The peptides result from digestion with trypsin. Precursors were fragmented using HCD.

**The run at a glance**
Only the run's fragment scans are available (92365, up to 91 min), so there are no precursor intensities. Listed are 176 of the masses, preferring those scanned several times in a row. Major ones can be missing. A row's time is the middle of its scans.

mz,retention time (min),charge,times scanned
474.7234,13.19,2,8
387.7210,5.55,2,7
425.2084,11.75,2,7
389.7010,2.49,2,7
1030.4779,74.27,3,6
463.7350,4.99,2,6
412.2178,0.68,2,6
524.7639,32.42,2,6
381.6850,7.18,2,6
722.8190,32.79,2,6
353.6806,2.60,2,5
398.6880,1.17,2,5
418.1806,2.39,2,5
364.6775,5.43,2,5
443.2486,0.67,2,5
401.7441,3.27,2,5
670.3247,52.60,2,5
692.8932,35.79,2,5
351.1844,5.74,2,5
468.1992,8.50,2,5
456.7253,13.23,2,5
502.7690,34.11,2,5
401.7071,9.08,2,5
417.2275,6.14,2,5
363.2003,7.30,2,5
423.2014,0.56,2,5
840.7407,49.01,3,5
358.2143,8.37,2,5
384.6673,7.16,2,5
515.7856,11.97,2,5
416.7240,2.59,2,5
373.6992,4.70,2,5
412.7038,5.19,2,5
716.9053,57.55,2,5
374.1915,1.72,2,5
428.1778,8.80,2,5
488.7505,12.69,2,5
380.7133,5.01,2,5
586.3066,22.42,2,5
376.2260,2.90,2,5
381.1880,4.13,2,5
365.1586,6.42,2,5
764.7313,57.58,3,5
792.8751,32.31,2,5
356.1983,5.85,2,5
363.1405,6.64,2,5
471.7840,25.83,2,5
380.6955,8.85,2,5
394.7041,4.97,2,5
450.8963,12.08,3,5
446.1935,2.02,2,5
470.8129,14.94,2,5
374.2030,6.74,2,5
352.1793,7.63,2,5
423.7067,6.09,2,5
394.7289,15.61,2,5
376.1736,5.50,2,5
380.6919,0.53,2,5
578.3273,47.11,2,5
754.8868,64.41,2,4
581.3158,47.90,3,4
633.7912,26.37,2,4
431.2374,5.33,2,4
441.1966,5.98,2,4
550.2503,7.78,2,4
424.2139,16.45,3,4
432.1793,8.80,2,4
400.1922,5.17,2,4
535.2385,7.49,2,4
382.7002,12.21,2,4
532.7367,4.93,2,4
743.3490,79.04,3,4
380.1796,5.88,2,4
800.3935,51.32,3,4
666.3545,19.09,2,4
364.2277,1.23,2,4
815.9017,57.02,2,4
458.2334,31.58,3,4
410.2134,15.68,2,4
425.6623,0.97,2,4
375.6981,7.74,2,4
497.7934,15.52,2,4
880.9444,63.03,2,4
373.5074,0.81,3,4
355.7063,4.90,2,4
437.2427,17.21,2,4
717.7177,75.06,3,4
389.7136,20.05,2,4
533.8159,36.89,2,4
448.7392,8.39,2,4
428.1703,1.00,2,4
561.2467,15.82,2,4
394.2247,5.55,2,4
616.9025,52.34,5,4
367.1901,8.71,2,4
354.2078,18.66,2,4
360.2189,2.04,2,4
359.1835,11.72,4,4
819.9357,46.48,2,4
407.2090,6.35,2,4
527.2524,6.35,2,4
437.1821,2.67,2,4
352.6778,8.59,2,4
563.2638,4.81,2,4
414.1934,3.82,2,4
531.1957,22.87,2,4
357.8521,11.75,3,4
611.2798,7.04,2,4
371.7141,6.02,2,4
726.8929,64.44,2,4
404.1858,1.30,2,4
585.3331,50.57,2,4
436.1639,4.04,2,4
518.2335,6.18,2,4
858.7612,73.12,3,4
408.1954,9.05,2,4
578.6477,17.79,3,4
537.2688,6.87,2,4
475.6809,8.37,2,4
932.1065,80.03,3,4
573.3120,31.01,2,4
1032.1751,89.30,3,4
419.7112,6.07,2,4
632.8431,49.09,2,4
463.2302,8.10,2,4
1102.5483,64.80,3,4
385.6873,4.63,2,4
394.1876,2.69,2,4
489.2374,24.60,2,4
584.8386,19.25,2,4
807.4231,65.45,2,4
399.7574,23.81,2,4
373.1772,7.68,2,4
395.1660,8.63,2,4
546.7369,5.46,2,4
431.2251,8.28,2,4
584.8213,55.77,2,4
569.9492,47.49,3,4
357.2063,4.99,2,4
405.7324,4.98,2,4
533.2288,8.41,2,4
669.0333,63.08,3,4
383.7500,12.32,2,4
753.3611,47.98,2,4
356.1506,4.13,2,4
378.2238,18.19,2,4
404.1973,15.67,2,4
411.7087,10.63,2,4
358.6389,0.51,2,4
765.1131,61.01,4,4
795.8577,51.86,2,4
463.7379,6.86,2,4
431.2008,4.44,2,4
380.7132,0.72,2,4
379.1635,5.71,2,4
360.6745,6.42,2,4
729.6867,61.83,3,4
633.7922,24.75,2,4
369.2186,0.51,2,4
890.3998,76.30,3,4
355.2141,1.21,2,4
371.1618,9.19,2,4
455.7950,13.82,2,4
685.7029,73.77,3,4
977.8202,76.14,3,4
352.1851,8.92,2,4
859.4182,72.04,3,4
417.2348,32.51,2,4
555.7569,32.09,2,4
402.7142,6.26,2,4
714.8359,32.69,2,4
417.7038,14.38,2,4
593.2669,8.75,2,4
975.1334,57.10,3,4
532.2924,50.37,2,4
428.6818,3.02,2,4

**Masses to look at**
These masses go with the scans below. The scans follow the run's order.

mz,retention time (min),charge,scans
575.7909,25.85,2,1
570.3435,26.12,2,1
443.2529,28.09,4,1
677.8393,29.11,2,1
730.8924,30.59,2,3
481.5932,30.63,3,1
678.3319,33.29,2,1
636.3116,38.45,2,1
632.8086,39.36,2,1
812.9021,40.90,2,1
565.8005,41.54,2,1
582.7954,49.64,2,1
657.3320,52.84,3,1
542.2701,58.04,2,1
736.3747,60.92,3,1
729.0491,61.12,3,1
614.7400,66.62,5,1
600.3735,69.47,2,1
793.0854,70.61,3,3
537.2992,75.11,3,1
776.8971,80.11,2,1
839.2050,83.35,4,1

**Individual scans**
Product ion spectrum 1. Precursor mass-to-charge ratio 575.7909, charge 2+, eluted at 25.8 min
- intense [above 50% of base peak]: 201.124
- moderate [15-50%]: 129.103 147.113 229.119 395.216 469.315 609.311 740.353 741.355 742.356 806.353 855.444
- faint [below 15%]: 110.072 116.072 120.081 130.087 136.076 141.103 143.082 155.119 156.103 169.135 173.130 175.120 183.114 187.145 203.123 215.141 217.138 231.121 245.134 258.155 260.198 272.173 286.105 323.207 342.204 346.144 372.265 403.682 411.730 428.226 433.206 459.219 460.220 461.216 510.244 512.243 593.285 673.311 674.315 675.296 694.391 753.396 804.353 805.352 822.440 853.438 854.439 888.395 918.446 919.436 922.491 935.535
Plausible peptides:
* VEGGYVLN[+0.9840]GNK (0.15)
* VEGGYVLNGN[+0.9840]K (0.10)
What each peak is, assuming the first:
- 129.103: y1-H2O
- 130.087: y1-NH3
- 136.076: Y immonium
- 147.113: y1
- 201.124: a2
- 229.119: b2
- 433.206: y4

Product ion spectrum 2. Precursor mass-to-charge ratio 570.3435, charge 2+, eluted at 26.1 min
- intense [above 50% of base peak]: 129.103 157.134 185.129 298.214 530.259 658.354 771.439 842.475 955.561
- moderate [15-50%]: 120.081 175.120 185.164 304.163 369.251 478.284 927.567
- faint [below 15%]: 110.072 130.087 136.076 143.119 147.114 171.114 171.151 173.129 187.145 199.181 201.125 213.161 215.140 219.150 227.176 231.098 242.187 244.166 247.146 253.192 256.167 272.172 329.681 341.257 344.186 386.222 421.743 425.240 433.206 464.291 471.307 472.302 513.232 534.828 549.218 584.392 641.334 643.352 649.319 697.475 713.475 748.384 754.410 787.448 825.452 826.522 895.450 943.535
Plausible peptides:
* ALLALKPEER (0.99)
What each peak is:
- 157.134: a2
- 175.120: y1
- 185.129: b2
- 199.181: internal LL-CO
- 227.176: internal LL
- 242.187: internal LK
- 298.214: b3
- 304.163: y2
- 329.681: y5^2
- 341.257: a4
- 369.251: b4
- 386.222: y6^2
- 421.743: y7^2
- 433.206: y3
- 478.284: y8^2
- 513.232: y4-NH3
- 530.259: y4
- 534.828: y9^2
- 641.334: y5-NH3
- 658.354: y5
- 754.410: y6-NH3
- 771.439: y6
- 825.452: y7-NH3
- 842.475: y7
- 955.561: y8
Probable co-eluting peptide: IVTEILPAKR [z=2] - b2 213.161, y4 471.307, y5 584.392, y6 697.475, y7 826.522, y8 927.567

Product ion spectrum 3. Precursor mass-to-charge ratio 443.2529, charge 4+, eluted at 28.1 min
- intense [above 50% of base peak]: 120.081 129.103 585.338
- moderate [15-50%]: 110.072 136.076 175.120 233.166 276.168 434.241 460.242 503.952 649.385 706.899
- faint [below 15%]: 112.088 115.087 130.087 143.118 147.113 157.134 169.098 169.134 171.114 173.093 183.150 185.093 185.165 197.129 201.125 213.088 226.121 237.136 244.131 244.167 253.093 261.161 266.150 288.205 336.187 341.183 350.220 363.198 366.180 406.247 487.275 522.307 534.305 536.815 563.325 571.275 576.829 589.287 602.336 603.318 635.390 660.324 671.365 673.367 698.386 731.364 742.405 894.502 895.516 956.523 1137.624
Plausible peptides:
* IFPDKPVTLRPTETR (0.99)
What each peak is:
- 112.088: R-NH3 immonium
- 120.081: F immonium
- 169.134: internal PV-CO
- 175.120: y1
- 185.093: internal PD-CO
- 197.129: internal PV
- 201.125: internal VT
- 213.088: internal PD
- 233.166: a2
- 244.131: internal DK
- 261.161: b2
- 276.168: y2
- 341.183: b6-NH3^2
- 487.275: y8^2
- 503.952: y13^3
- 536.815: y9^2
- 576.829: y10-NH3^2
- 585.338: y10^2
- 603.318: y5
- 649.385: y11^2
- 698.386: b6
- 706.899: y12^2
- 956.523: y8-NH3

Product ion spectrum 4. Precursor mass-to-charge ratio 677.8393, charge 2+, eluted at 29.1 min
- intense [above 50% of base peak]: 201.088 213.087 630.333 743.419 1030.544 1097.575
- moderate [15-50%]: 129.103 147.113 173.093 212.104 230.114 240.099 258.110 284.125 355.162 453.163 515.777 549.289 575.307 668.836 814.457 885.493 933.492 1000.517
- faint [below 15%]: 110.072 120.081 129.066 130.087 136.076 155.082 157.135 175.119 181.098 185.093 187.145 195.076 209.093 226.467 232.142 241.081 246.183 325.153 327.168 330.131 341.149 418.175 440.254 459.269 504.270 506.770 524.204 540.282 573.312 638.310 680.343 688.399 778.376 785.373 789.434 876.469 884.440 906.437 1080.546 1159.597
Plausible peptides:
* QEPDAALGNGGLGR (0.99)
What each peak is:
- 175.119: y1
- 185.093: internal PD-CO
- 213.087: internal PD
- 230.114: a2
- 232.142: y2
- 240.099: b2-H2O
- 241.081: b2-NH3
- 258.110: b2
- 284.125: internal PDA
- 327.168: a3
- 355.162: b3
- 453.163: b4-NH3
- 459.269: y5
- 524.204: b5-NH3
- 540.282: y12-H2O^2
- 549.289: y12^2
- 573.312: y6
- 630.333: y7
- 668.836: prec-H2O^2
- 743.419: y8
- 814.457: y9
- 885.493: y10
- 1000.517: y11
- 1080.546: y12-NH3
- 1097.575: y12

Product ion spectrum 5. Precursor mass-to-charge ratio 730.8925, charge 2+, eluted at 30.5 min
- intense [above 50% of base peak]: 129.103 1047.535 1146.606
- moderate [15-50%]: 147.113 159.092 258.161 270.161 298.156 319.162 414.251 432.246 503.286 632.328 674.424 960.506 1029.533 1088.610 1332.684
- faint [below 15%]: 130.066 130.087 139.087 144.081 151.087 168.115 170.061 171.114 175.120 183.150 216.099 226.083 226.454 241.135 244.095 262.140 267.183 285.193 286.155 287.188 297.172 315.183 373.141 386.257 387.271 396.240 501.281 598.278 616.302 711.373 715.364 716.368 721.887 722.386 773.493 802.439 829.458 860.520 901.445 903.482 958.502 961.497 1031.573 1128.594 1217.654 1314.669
Plausible peptides:
* KWVSGTGIEAIGDK (0.99)
What each peak is:
- 129.103: y1-H2O
- 130.087: y1-NH3
- 147.113: y1
- 159.092: W immonium
- 171.114: internal GI
- 216.099: internal GTG
- 258.161: internal WV-CO
- 262.140: y2
- 286.155: internal WV
- 287.188: a2
- 297.172: b2-H2O
- 298.156: b2-NH3
- 315.183: b2
- 319.162: y3
- 386.257: a3
- 396.240: b3-H2O
- 414.251: b3
- 432.246: y4
- 501.281: b4
- 503.286: y5
- 632.328: y6
- 716.368: b7
- 721.887: prec-H2O^2
- 722.386: prec-NH3^2
- 802.439: y8
- 829.458: b8
- 903.482: y9
- 958.502: b9
- 960.506: y10
- 1029.533: b10
- 1047.535: y11
- 1128.594: y12-H2O
- 1146.606: y12
- 1314.669: b13
- 1332.684: y13

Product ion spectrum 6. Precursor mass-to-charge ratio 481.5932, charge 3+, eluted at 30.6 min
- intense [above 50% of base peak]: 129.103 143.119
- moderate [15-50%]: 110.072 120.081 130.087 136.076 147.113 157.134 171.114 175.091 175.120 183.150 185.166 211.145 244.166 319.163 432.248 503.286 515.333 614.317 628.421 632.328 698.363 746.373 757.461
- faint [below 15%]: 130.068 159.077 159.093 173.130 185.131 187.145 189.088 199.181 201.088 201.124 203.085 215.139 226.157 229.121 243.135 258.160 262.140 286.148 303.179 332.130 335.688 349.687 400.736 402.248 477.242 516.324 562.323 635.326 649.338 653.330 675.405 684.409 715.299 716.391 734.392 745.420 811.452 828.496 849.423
Plausible peptides:
* KWVSGT[-18.0106]GIEAIGDK (0.50)
* KWVS[-18.0106]GTGIEAIGDK (0.35)
What each peak is, assuming the first:
- 129.103: y1-H2O
- 130.087: y1-NH3
- 147.113: y1
- 159.093: W immonium
- 262.140: y2
- 319.163: y3
- 349.687: b7^2
- 432.248: y4
- 503.286: y5
- 614.317: y6-H2O
- 632.328: y6
- 698.363: b7
- 745.420: y7
- 811.452: b8

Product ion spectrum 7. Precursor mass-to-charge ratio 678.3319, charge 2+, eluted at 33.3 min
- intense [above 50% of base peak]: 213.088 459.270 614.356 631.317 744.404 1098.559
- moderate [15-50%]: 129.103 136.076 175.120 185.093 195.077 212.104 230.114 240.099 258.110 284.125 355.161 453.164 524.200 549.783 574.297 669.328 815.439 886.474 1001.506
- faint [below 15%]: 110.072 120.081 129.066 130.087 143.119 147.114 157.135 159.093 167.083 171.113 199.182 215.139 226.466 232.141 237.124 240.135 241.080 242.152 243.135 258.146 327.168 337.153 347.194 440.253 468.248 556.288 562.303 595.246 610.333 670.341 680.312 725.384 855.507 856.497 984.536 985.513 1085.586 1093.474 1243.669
Relative to scan 4, this peptide measures about 0.99 Da heavier. Shared peaks include scan 4's b2, b3, y1, y2 and y5. Moved by the same mass: that scan's y6 to 574.297, y7 to 631.317, y8 to 744.404, y9 to 815.439, y10 to 886.474.
Plausible peptides:
* QEPDAALGN[+0.9840]GGLGR (0.99)
What each peak is:
- 143.119: internal LG-CO
- 171.113: internal LG
- 175.120: y1
- 185.093: internal PD-CO
- 213.088: internal PD
- 230.114: a2
- 232.141: y2
- 240.099: b2-H2O
- 241.080: b2-NH3
- 242.152: internal ALG
- 258.110: b2
- 284.125: internal PDA
- 327.168: a3
- 337.153: b3-H2O
- 355.161: b3
- 453.164: b4-NH3
- 459.270: y5
- 468.248: internal PDAAL
- 524.200: b5-NH3
- 549.783: y12^2
- 574.297: y6
- 631.317: y7
- 669.328: prec-H2O^2
- 744.404: y8
- 815.439: y9
- 886.474: y10
- 1001.506: y11
- 1098.559: y12

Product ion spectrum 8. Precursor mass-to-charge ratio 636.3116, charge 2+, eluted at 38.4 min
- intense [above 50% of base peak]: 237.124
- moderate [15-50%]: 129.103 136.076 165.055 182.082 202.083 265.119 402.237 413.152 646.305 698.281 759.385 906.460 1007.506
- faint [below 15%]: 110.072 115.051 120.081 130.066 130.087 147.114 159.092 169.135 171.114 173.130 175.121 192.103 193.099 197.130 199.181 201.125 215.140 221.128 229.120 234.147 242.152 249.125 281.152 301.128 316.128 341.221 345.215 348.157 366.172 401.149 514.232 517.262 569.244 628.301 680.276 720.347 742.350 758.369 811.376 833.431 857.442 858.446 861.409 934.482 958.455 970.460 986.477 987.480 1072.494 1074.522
Plausible peptides:
* TYTFLEDGPTK (0.99)
What each peak is:
- 120.081: F immonium
- 129.103: y1-H2O
- 130.087: y1-NH3
- 136.076: Y immonium
- 147.114: y1
- 221.128: internal TF-CO
- 237.124: a2
- 249.125: internal TF
- 265.119: b2
- 345.215: y3
- 348.157: b3-H2O
- 366.172: b3
- 402.237: y4
- 517.262: y5
- 628.301: y6-H2O
- 646.305: y6
- 759.385: y7
- 906.460: y8
- 1007.506: y9

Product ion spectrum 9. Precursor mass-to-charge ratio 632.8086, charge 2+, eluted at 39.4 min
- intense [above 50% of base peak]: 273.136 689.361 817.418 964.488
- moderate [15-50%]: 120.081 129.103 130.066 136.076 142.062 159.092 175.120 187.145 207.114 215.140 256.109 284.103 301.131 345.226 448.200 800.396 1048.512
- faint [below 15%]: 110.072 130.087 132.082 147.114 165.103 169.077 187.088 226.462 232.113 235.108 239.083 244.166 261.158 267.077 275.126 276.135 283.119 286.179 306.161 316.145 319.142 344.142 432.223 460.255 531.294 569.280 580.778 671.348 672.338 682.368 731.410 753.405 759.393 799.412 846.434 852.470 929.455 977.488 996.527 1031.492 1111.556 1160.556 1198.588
Plausible peptides:
* NWFQGTADAVR (0.99)
What each peak is:
- 120.081: F immonium
- 159.092: W immonium
- 175.120: y1
- 273.136: a2
- 276.135: internal FQ
- 283.119: b2-H2O
- 284.103: b2-NH3
- 301.131: b2
- 345.226: y3
- 448.200: b3
- 460.255: y4
- 531.294: y5
- 671.348: y7-H2O
- 672.338: y7-NH3
- 689.361: y7
- 799.412: y8-H2O
- 800.396: y8-NH3
- 817.418: y8
- 964.488: y9

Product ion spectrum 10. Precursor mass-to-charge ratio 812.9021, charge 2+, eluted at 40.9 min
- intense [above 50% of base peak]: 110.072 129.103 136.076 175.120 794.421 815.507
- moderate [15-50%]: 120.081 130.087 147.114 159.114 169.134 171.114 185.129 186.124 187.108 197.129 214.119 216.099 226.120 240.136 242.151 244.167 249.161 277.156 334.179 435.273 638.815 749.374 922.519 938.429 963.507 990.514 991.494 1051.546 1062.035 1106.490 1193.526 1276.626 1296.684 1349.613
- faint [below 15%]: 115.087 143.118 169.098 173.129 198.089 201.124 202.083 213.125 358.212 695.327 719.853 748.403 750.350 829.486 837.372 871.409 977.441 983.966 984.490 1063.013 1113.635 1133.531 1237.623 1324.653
Plausible peptides:
* SVNSGEEKPFDFLR (0.99)
What each peak is:
- 120.081: F immonium
- 159.114: a2
- 169.098: b2-H2O
- 175.120: y1
- 187.108: b2
- 435.273: y3
- 719.853: y12^2
- 794.421: y6
- 922.519: y7
- 1237.623: y10
- 1324.653: y11

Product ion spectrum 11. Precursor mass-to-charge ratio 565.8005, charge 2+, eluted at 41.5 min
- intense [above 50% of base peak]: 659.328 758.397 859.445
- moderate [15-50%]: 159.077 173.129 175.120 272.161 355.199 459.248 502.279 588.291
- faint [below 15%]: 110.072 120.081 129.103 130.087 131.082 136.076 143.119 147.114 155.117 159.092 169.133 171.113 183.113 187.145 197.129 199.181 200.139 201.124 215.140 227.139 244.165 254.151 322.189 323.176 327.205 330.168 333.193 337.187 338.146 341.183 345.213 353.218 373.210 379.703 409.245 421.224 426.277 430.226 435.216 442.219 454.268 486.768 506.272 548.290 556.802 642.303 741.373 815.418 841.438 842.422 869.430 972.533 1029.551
Plausible peptides:
* TGLTVAEHFR (0.99)
What each peak is:
- 110.072: H immonium
- 120.081: F immonium
- 131.082: a2
- 143.119: internal GL-CO
- 159.077: b2
- 171.113: internal GL
- 173.129: internal TV-CO
- 175.120: y1
- 183.113: internal TV-H2O
- 187.145: internal LT-CO
- 197.129: internal LT-H2O
- 201.124: internal TV
- 215.140: internal LT
- 244.165: a3
- 254.151: b3-H2O
- 272.161: b3
- 322.189: y2
- 330.168: y5^2
- 338.146: internal AEH
- 345.213: a4
- 355.199: b4-H2O
- 373.210: b4
- 379.703: y6^2
- 421.224: y7-H2O^2
- 430.226: y7^2
- 442.219: y3-NH3
- 454.268: b5-H2O
- 459.248: y3
- 486.768: y8^2
- 506.272: y9-H2O^2
- 556.802: prec-H2O^2
- 588.291: y4
- 642.303: y5-NH3
- 659.328: y5
- 741.373: y6-NH3
- 758.397: y6
- 841.438: y7-H2O
- 842.422: y7-NH3
- 859.445: y7
- 972.533: y8
- 1029.551: y9

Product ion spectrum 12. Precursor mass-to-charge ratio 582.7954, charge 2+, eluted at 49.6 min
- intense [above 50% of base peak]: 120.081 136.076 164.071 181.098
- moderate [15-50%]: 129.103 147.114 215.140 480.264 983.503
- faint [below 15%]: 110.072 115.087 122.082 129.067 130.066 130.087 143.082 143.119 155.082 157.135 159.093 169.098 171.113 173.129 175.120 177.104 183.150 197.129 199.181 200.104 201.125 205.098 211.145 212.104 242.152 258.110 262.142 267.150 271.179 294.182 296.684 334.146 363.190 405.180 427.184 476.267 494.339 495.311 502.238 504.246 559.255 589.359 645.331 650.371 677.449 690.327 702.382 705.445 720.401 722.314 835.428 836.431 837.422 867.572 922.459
Plausible peptides:
* ELSDMLLTDK (0.90)
What each peak is:
- 129.103: y1-H2O
- 130.087: y1-NH3
- 147.114: y1
- 215.140: a2
- 262.142: y2
- 363.190: y3
- 427.184: b4-H2O
- 589.359: y5
- 720.401: y6
- 835.428: y7
- 922.459: y8

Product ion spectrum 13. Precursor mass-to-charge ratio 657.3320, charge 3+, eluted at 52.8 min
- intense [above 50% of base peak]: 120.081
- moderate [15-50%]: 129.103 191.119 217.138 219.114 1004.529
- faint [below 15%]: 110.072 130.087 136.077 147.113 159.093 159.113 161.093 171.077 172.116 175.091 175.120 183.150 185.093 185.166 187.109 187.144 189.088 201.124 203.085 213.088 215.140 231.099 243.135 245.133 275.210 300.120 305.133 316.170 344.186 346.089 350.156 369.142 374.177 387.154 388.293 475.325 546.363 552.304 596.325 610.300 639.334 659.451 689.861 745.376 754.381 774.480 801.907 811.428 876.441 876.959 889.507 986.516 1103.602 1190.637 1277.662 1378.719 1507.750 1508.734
Plausible peptides:
* FAMLETSSVDDDLASLKK (0.99)
What each peak is:
- 120.081: F immonium
- 129.103: y1-H2O
- 130.087: y1-NH3
- 147.113: y1
- 159.113: internal SV-CO
- 161.093: internal TS-CO
- 171.077: internal TS-H2O
- 175.091: internal AM-CO
- 187.109: internal SV
- 189.088: internal TS
- 191.119: a2
- 201.124: internal SL
- 203.085: internal AM
- 213.088: internal ET-H2O
- 215.140: internal LE-CO
- 217.138: internal ML-CO
- 219.114: b2
- 231.099: internal ET
- 243.135: internal LE
- 245.133: internal ML
- 275.210: y2
- 316.170: internal AML
- 344.186: internal LET
- 346.089: internal DDD
- 350.156: b3
- 374.177: internal MLE
- 388.293: y3
- 475.325: y4
- 546.363: y5
- 552.304: y10^2
- 639.334: y12^2
- 659.451: y6
- 689.861: y13^2
- 745.376: y14-H2O^2
- 754.381: y14^2
- 774.480: y7
- 801.907: y15-H2O^2
- 876.441: y16^2
- 889.507: y8
- 986.516: y9-H2O
- 1004.529: y9
- 1103.602: y10
- 1190.637: y11
- 1277.662: y12
- 1378.719: y13
- 1507.750: y14

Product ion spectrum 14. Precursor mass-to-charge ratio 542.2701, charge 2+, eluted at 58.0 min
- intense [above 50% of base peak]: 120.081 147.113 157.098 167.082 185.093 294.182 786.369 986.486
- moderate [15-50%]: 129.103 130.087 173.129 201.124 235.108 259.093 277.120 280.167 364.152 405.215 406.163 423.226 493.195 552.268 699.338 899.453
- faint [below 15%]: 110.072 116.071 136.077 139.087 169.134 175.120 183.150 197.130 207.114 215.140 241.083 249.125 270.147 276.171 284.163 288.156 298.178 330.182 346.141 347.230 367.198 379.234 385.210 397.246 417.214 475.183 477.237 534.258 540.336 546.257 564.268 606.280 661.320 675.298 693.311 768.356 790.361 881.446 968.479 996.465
Plausible peptides:
* PSLSFEEFK (0.99)
What each peak is:
- 120.081: F immonium
- 129.103: y1-H2O
- 130.087: y1-NH3
- 147.113: y1
- 157.098: a2
- 167.082: b2-H2O
- 173.129: internal SL-CO
- 185.093: b2
- 201.124: internal SL
- 207.114: internal SF-CO
- 235.108: internal SF
- 241.083: internal EE-H2O
- 249.125: internal FE-CO
- 259.093: internal EE
- 270.147: internal SLS-H2O
- 276.171: y2-H2O
- 277.120: internal FE
- 280.167: b3-H2O
- 288.156: internal SLS
- 294.182: y2
- 298.178: b3
- 346.141: internal SFE-H2O
- 364.152: internal SFE
- 367.198: b4-H2O
- 385.210: b4
- 405.215: y3-H2O
- 406.163: internal FEE
- 423.226: y3
- 477.237: internal LSFE
- 493.195: internal SFEE
- 534.258: y4-H2O
- 552.268: y4
- 661.320: b6
- 699.338: y5
- 768.356: y6-H2O
- 786.369: y6
- 790.361: b7
- 881.446: y7-H2O
- 899.453: y7
- 968.479: y8-H2O
- 986.486: y8

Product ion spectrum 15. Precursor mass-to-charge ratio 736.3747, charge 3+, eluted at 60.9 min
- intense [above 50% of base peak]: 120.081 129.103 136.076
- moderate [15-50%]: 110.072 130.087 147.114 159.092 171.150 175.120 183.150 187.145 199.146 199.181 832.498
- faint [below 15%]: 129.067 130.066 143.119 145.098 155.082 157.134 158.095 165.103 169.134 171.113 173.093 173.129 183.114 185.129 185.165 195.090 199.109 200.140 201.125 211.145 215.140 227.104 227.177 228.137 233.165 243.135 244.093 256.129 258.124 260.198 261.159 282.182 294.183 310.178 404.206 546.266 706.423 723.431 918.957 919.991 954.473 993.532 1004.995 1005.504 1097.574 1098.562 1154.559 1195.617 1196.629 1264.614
Plausible peptides:
* VVTATISGTLYDEEPLSVYK, carrying a sodium ion in place of a proton (+21.982 Da) at an undetermined site (0.40)
What each peak is:
- 129.103: y1-H2O
- 130.087: y1-NH3
- 136.076: Y immonium
- 147.114: y1
- 171.150: a2
- 199.146: b2
- 282.182: b3-H2O
- 310.178: y2
- 706.423: y6
- 918.957: y16^2
- 954.473: y17^2
- 1004.995: y18^2
- 1005.504: y18^2 13C

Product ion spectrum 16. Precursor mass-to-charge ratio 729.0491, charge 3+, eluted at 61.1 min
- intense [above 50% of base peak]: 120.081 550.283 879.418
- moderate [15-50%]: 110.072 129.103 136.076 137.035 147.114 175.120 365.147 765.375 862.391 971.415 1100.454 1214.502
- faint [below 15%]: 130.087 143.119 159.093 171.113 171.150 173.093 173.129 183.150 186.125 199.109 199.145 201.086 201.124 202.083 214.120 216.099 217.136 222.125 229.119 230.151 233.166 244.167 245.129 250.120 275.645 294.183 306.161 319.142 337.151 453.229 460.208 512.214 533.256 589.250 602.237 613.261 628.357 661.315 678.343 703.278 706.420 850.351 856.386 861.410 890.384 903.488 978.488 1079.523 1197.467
Plausible peptides:
* VVTATISGTLYDEEPLSVYK (0.90)
What each peak is:
- 129.103: y1-H2O
- 130.087: y1-NH3
- 136.076: Y immonium
- 147.114: y1
- 171.150: a2
- 199.145: b2
- 678.343: y11^2
- 706.420: y6
- 1079.523: y9

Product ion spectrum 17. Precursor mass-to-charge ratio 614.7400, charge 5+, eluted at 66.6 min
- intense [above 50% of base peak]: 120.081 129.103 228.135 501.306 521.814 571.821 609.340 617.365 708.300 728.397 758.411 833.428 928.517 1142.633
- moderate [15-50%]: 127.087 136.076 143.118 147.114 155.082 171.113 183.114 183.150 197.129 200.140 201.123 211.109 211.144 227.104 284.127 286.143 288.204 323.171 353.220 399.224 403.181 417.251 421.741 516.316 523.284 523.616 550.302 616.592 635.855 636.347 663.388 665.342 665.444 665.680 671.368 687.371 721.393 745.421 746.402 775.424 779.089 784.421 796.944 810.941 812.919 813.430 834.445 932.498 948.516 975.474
Plausible peptides: no reliable match

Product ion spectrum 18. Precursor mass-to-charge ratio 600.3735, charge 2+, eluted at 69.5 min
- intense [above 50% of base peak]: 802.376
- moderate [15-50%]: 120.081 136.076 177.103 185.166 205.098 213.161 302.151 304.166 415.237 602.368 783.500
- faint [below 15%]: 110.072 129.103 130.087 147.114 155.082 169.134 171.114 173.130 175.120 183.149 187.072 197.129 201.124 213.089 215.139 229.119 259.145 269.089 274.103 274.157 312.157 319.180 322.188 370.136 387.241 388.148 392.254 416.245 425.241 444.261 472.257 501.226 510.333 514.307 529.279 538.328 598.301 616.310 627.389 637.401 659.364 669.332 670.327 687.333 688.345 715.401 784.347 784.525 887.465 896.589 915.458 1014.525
Plausible peptides:
* GFVLPDVILVK (0.99)
What each peak is:
- 120.081: F immonium
- 129.103: y1-H2O
- 130.087: y1-NH3
- 147.114: y1
- 177.103: a2
- 205.098: b2
- 304.166: b3
- 312.157: internal PDV
- 392.254: y7^2
- 425.241: internal VLPD
- 514.307: b5
- 538.328: internal PDVIL
- 783.500: y7
- 896.589: y8

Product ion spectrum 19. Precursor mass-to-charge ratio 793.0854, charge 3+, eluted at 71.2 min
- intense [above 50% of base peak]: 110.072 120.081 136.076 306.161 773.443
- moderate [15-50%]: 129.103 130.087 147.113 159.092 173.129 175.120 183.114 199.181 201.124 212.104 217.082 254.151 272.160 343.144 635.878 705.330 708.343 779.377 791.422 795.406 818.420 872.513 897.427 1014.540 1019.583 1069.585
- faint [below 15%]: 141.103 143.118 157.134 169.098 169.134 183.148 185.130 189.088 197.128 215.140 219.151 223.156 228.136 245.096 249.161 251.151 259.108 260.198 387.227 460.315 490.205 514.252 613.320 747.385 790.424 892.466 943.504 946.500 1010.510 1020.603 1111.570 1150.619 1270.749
Plausible peptides:
* APDGNLHLPVPNMFVPTDLSIK via the M+2 peak (0.98)
What each peak is:
- 110.072: H immonium
- 120.081: F immonium
- 129.103: y1-H2O
- 130.087: y1-NH3
- 141.103: a2
- 147.113: y1
- 169.098: b2
- 260.198: y2
- 343.144: internal PNM
- 387.227: y7^2
- 460.315: y4
- 514.252: internal PTDLS
- 613.320: b12^2
- 705.330: b7
- 773.443: y7
- 790.424: a8
- 791.422: a8 13C
- 818.420: b8
- 872.513: y8
- 1014.540: b10
- 1019.583: y9
- 1150.619: y10

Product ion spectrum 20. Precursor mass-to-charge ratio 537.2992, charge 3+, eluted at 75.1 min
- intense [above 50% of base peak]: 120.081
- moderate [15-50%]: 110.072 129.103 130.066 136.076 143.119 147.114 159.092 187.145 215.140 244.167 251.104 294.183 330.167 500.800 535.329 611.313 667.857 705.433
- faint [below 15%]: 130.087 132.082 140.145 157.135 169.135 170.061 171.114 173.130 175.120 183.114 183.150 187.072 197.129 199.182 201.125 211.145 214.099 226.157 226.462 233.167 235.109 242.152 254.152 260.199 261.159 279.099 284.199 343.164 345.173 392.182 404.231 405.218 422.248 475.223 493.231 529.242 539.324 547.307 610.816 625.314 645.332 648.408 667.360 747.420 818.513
Plausible peptides:
* TIDYLGEIGLIQFK (0.99)
What each peak is:
- 120.081: F immonium
- 129.103: y1-H2O
- 130.087: y1-NH3
- 136.076: Y immonium
- 143.119: internal LG-CO
- 147.114: y1
- 171.114: internal LG
- 187.072: internal GE
- 187.145: a2
- 197.129: b2-H2O
- 215.140: b2
- 242.152: internal IQ
- 251.104: internal DY-CO
- 279.099: internal DY
- 284.199: internal IGL
- 294.183: y2
- 330.167: b3
- 392.182: internal IDY
- 404.231: y3-H2O
- 405.218: y3-NH3
- 475.223: b4-H2O
- 493.231: b4
- 535.329: y4
- 645.332: b6-H2O
- 648.408: y5
- 705.433: y6
- 818.513: y7

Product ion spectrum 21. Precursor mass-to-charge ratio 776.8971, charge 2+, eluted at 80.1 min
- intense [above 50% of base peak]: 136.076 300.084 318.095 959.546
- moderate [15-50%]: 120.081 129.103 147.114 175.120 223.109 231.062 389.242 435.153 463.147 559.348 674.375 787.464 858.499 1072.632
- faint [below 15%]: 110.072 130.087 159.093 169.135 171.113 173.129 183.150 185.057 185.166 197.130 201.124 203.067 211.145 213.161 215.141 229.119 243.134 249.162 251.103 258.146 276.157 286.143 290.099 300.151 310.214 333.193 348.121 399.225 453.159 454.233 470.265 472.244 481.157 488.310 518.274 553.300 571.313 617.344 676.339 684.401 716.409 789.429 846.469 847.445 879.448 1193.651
Plausible peptides:
* DDSYLTALDAVLEK (0.90)
What each peak is:
- 129.103: y1-H2O
- 130.087: y1-NH3
- 136.076: Y immonium
- 147.114: y1
- 171.113: internal AV
- 185.166: internal VL-CO
- 197.130: internal LT-H2O
- 201.124: internal LD-CO
- 203.067: a2
- 213.161: internal VL
- 215.141: internal LT
- 223.109: internal SY-CO
- 229.119: internal LD
- 231.062: b2
- 243.134: internal LE
- 251.103: internal SY
- 258.146: y2-H2O
- 276.157: y2
- 286.143: internal DAV
- 290.099: a3
- 300.084: b3-H2O
- 318.095: b3
- 389.242: y3
- 399.225: internal LDAV
- 463.147: b4-H2O
- 481.157: b4
- 488.310: y4
- 559.348: y5
- 674.375: y6
- 787.464: y7
- 858.499: y8
- 959.546: y9
- 1072.632: y10

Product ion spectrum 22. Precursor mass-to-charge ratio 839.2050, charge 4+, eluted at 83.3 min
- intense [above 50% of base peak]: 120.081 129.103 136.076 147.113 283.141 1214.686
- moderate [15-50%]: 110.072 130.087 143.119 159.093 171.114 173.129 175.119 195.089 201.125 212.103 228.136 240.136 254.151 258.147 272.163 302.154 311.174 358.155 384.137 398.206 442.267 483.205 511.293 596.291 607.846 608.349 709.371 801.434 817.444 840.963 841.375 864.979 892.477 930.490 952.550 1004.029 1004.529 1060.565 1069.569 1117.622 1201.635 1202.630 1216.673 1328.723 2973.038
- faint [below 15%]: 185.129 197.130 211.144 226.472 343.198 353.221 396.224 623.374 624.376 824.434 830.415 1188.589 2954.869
Plausible peptides:
* VASIALSPNVPGQIFMGLMVNPPKPGDISYLK (0.90)
What each peak is:
- 120.081: F immonium
- 129.103: y1-H2O
- 130.087: y1-NH3
- 136.076: Y immonium
- 143.119: a2
- 147.113: y1
- 171.114: b2
- 173.129: internal SI-CO
- 185.129: internal IA
- 197.130: internal VP
- 201.125: internal SI
- 212.103: internal PN
- 240.136: b3-H2O
- 254.151: internal VPG
- 258.147: b3
- 272.163: internal ASI
- 283.141: internal PGQ
- 302.154: internal MGL
- 311.174: internal PNV
- 343.198: internal ASIA
- 353.221: b4-H2O
- 396.224: internal PGQI
- 398.206: internal SPNV
- 442.267: b5
- 607.846: y11^2
- 608.349: y11^2 13C
- 623.374: y5
- 624.376: b7-H2O
- 801.434: y22^3
- 864.979: y16^2
- 892.477: y8
- 930.490: y17^2
- 952.550: b10
- 1004.029: y18^2
- 1004.529: y18^2 13C
- 1060.565: y19^2
- 1117.622: y10
- 1201.635: y22^2
- 1214.686: y11
- 1216.673: b13-H2O
- 1328.723: y12

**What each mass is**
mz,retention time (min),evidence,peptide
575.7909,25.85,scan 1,VEGGYVLN[+0.9840]GNK (only a guess)
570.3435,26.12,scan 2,ALLALKPEER
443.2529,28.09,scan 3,IFPDKPVTLRPTETR
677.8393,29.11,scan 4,QEPDAALGNGGLGR
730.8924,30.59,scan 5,KWVSGTGIEAIGDK
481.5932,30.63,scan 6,KWVSGT[-18.0106]GIEAIGDK (site uncertain)
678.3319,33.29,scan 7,QEPDAALGN[+0.9840]GGLGR
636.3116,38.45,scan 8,TYTFLEDGPTK
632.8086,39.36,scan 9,NWFQGTADAVR
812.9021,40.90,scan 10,SVNSGEEKPFDFLR
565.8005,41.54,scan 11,TGLTVAEHFR
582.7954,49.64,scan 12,ELSDMLLTDK
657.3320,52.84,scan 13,FAMLETSSVDDDLASLKK
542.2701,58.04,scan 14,PSLSFEEFK
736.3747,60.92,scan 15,VVTATISGTLYDEEPLSVYK with a sodium ion in place of a proton (+21.982 Da); the site is not settled (only a guess)
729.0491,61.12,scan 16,VVTATISGTLYDEEPLSVYK
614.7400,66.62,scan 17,no label
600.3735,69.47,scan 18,GFVLPDVILVK
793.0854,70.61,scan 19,APDGNLHLPVPNMFVPTDLSIK via the M+2 peak
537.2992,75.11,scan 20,TIDYLGEIGLIQFK
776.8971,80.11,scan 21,DDSYLTALDAVLEK
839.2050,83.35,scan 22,VASIALSPNVPGQIFMGLMVNPPKPGDISYLK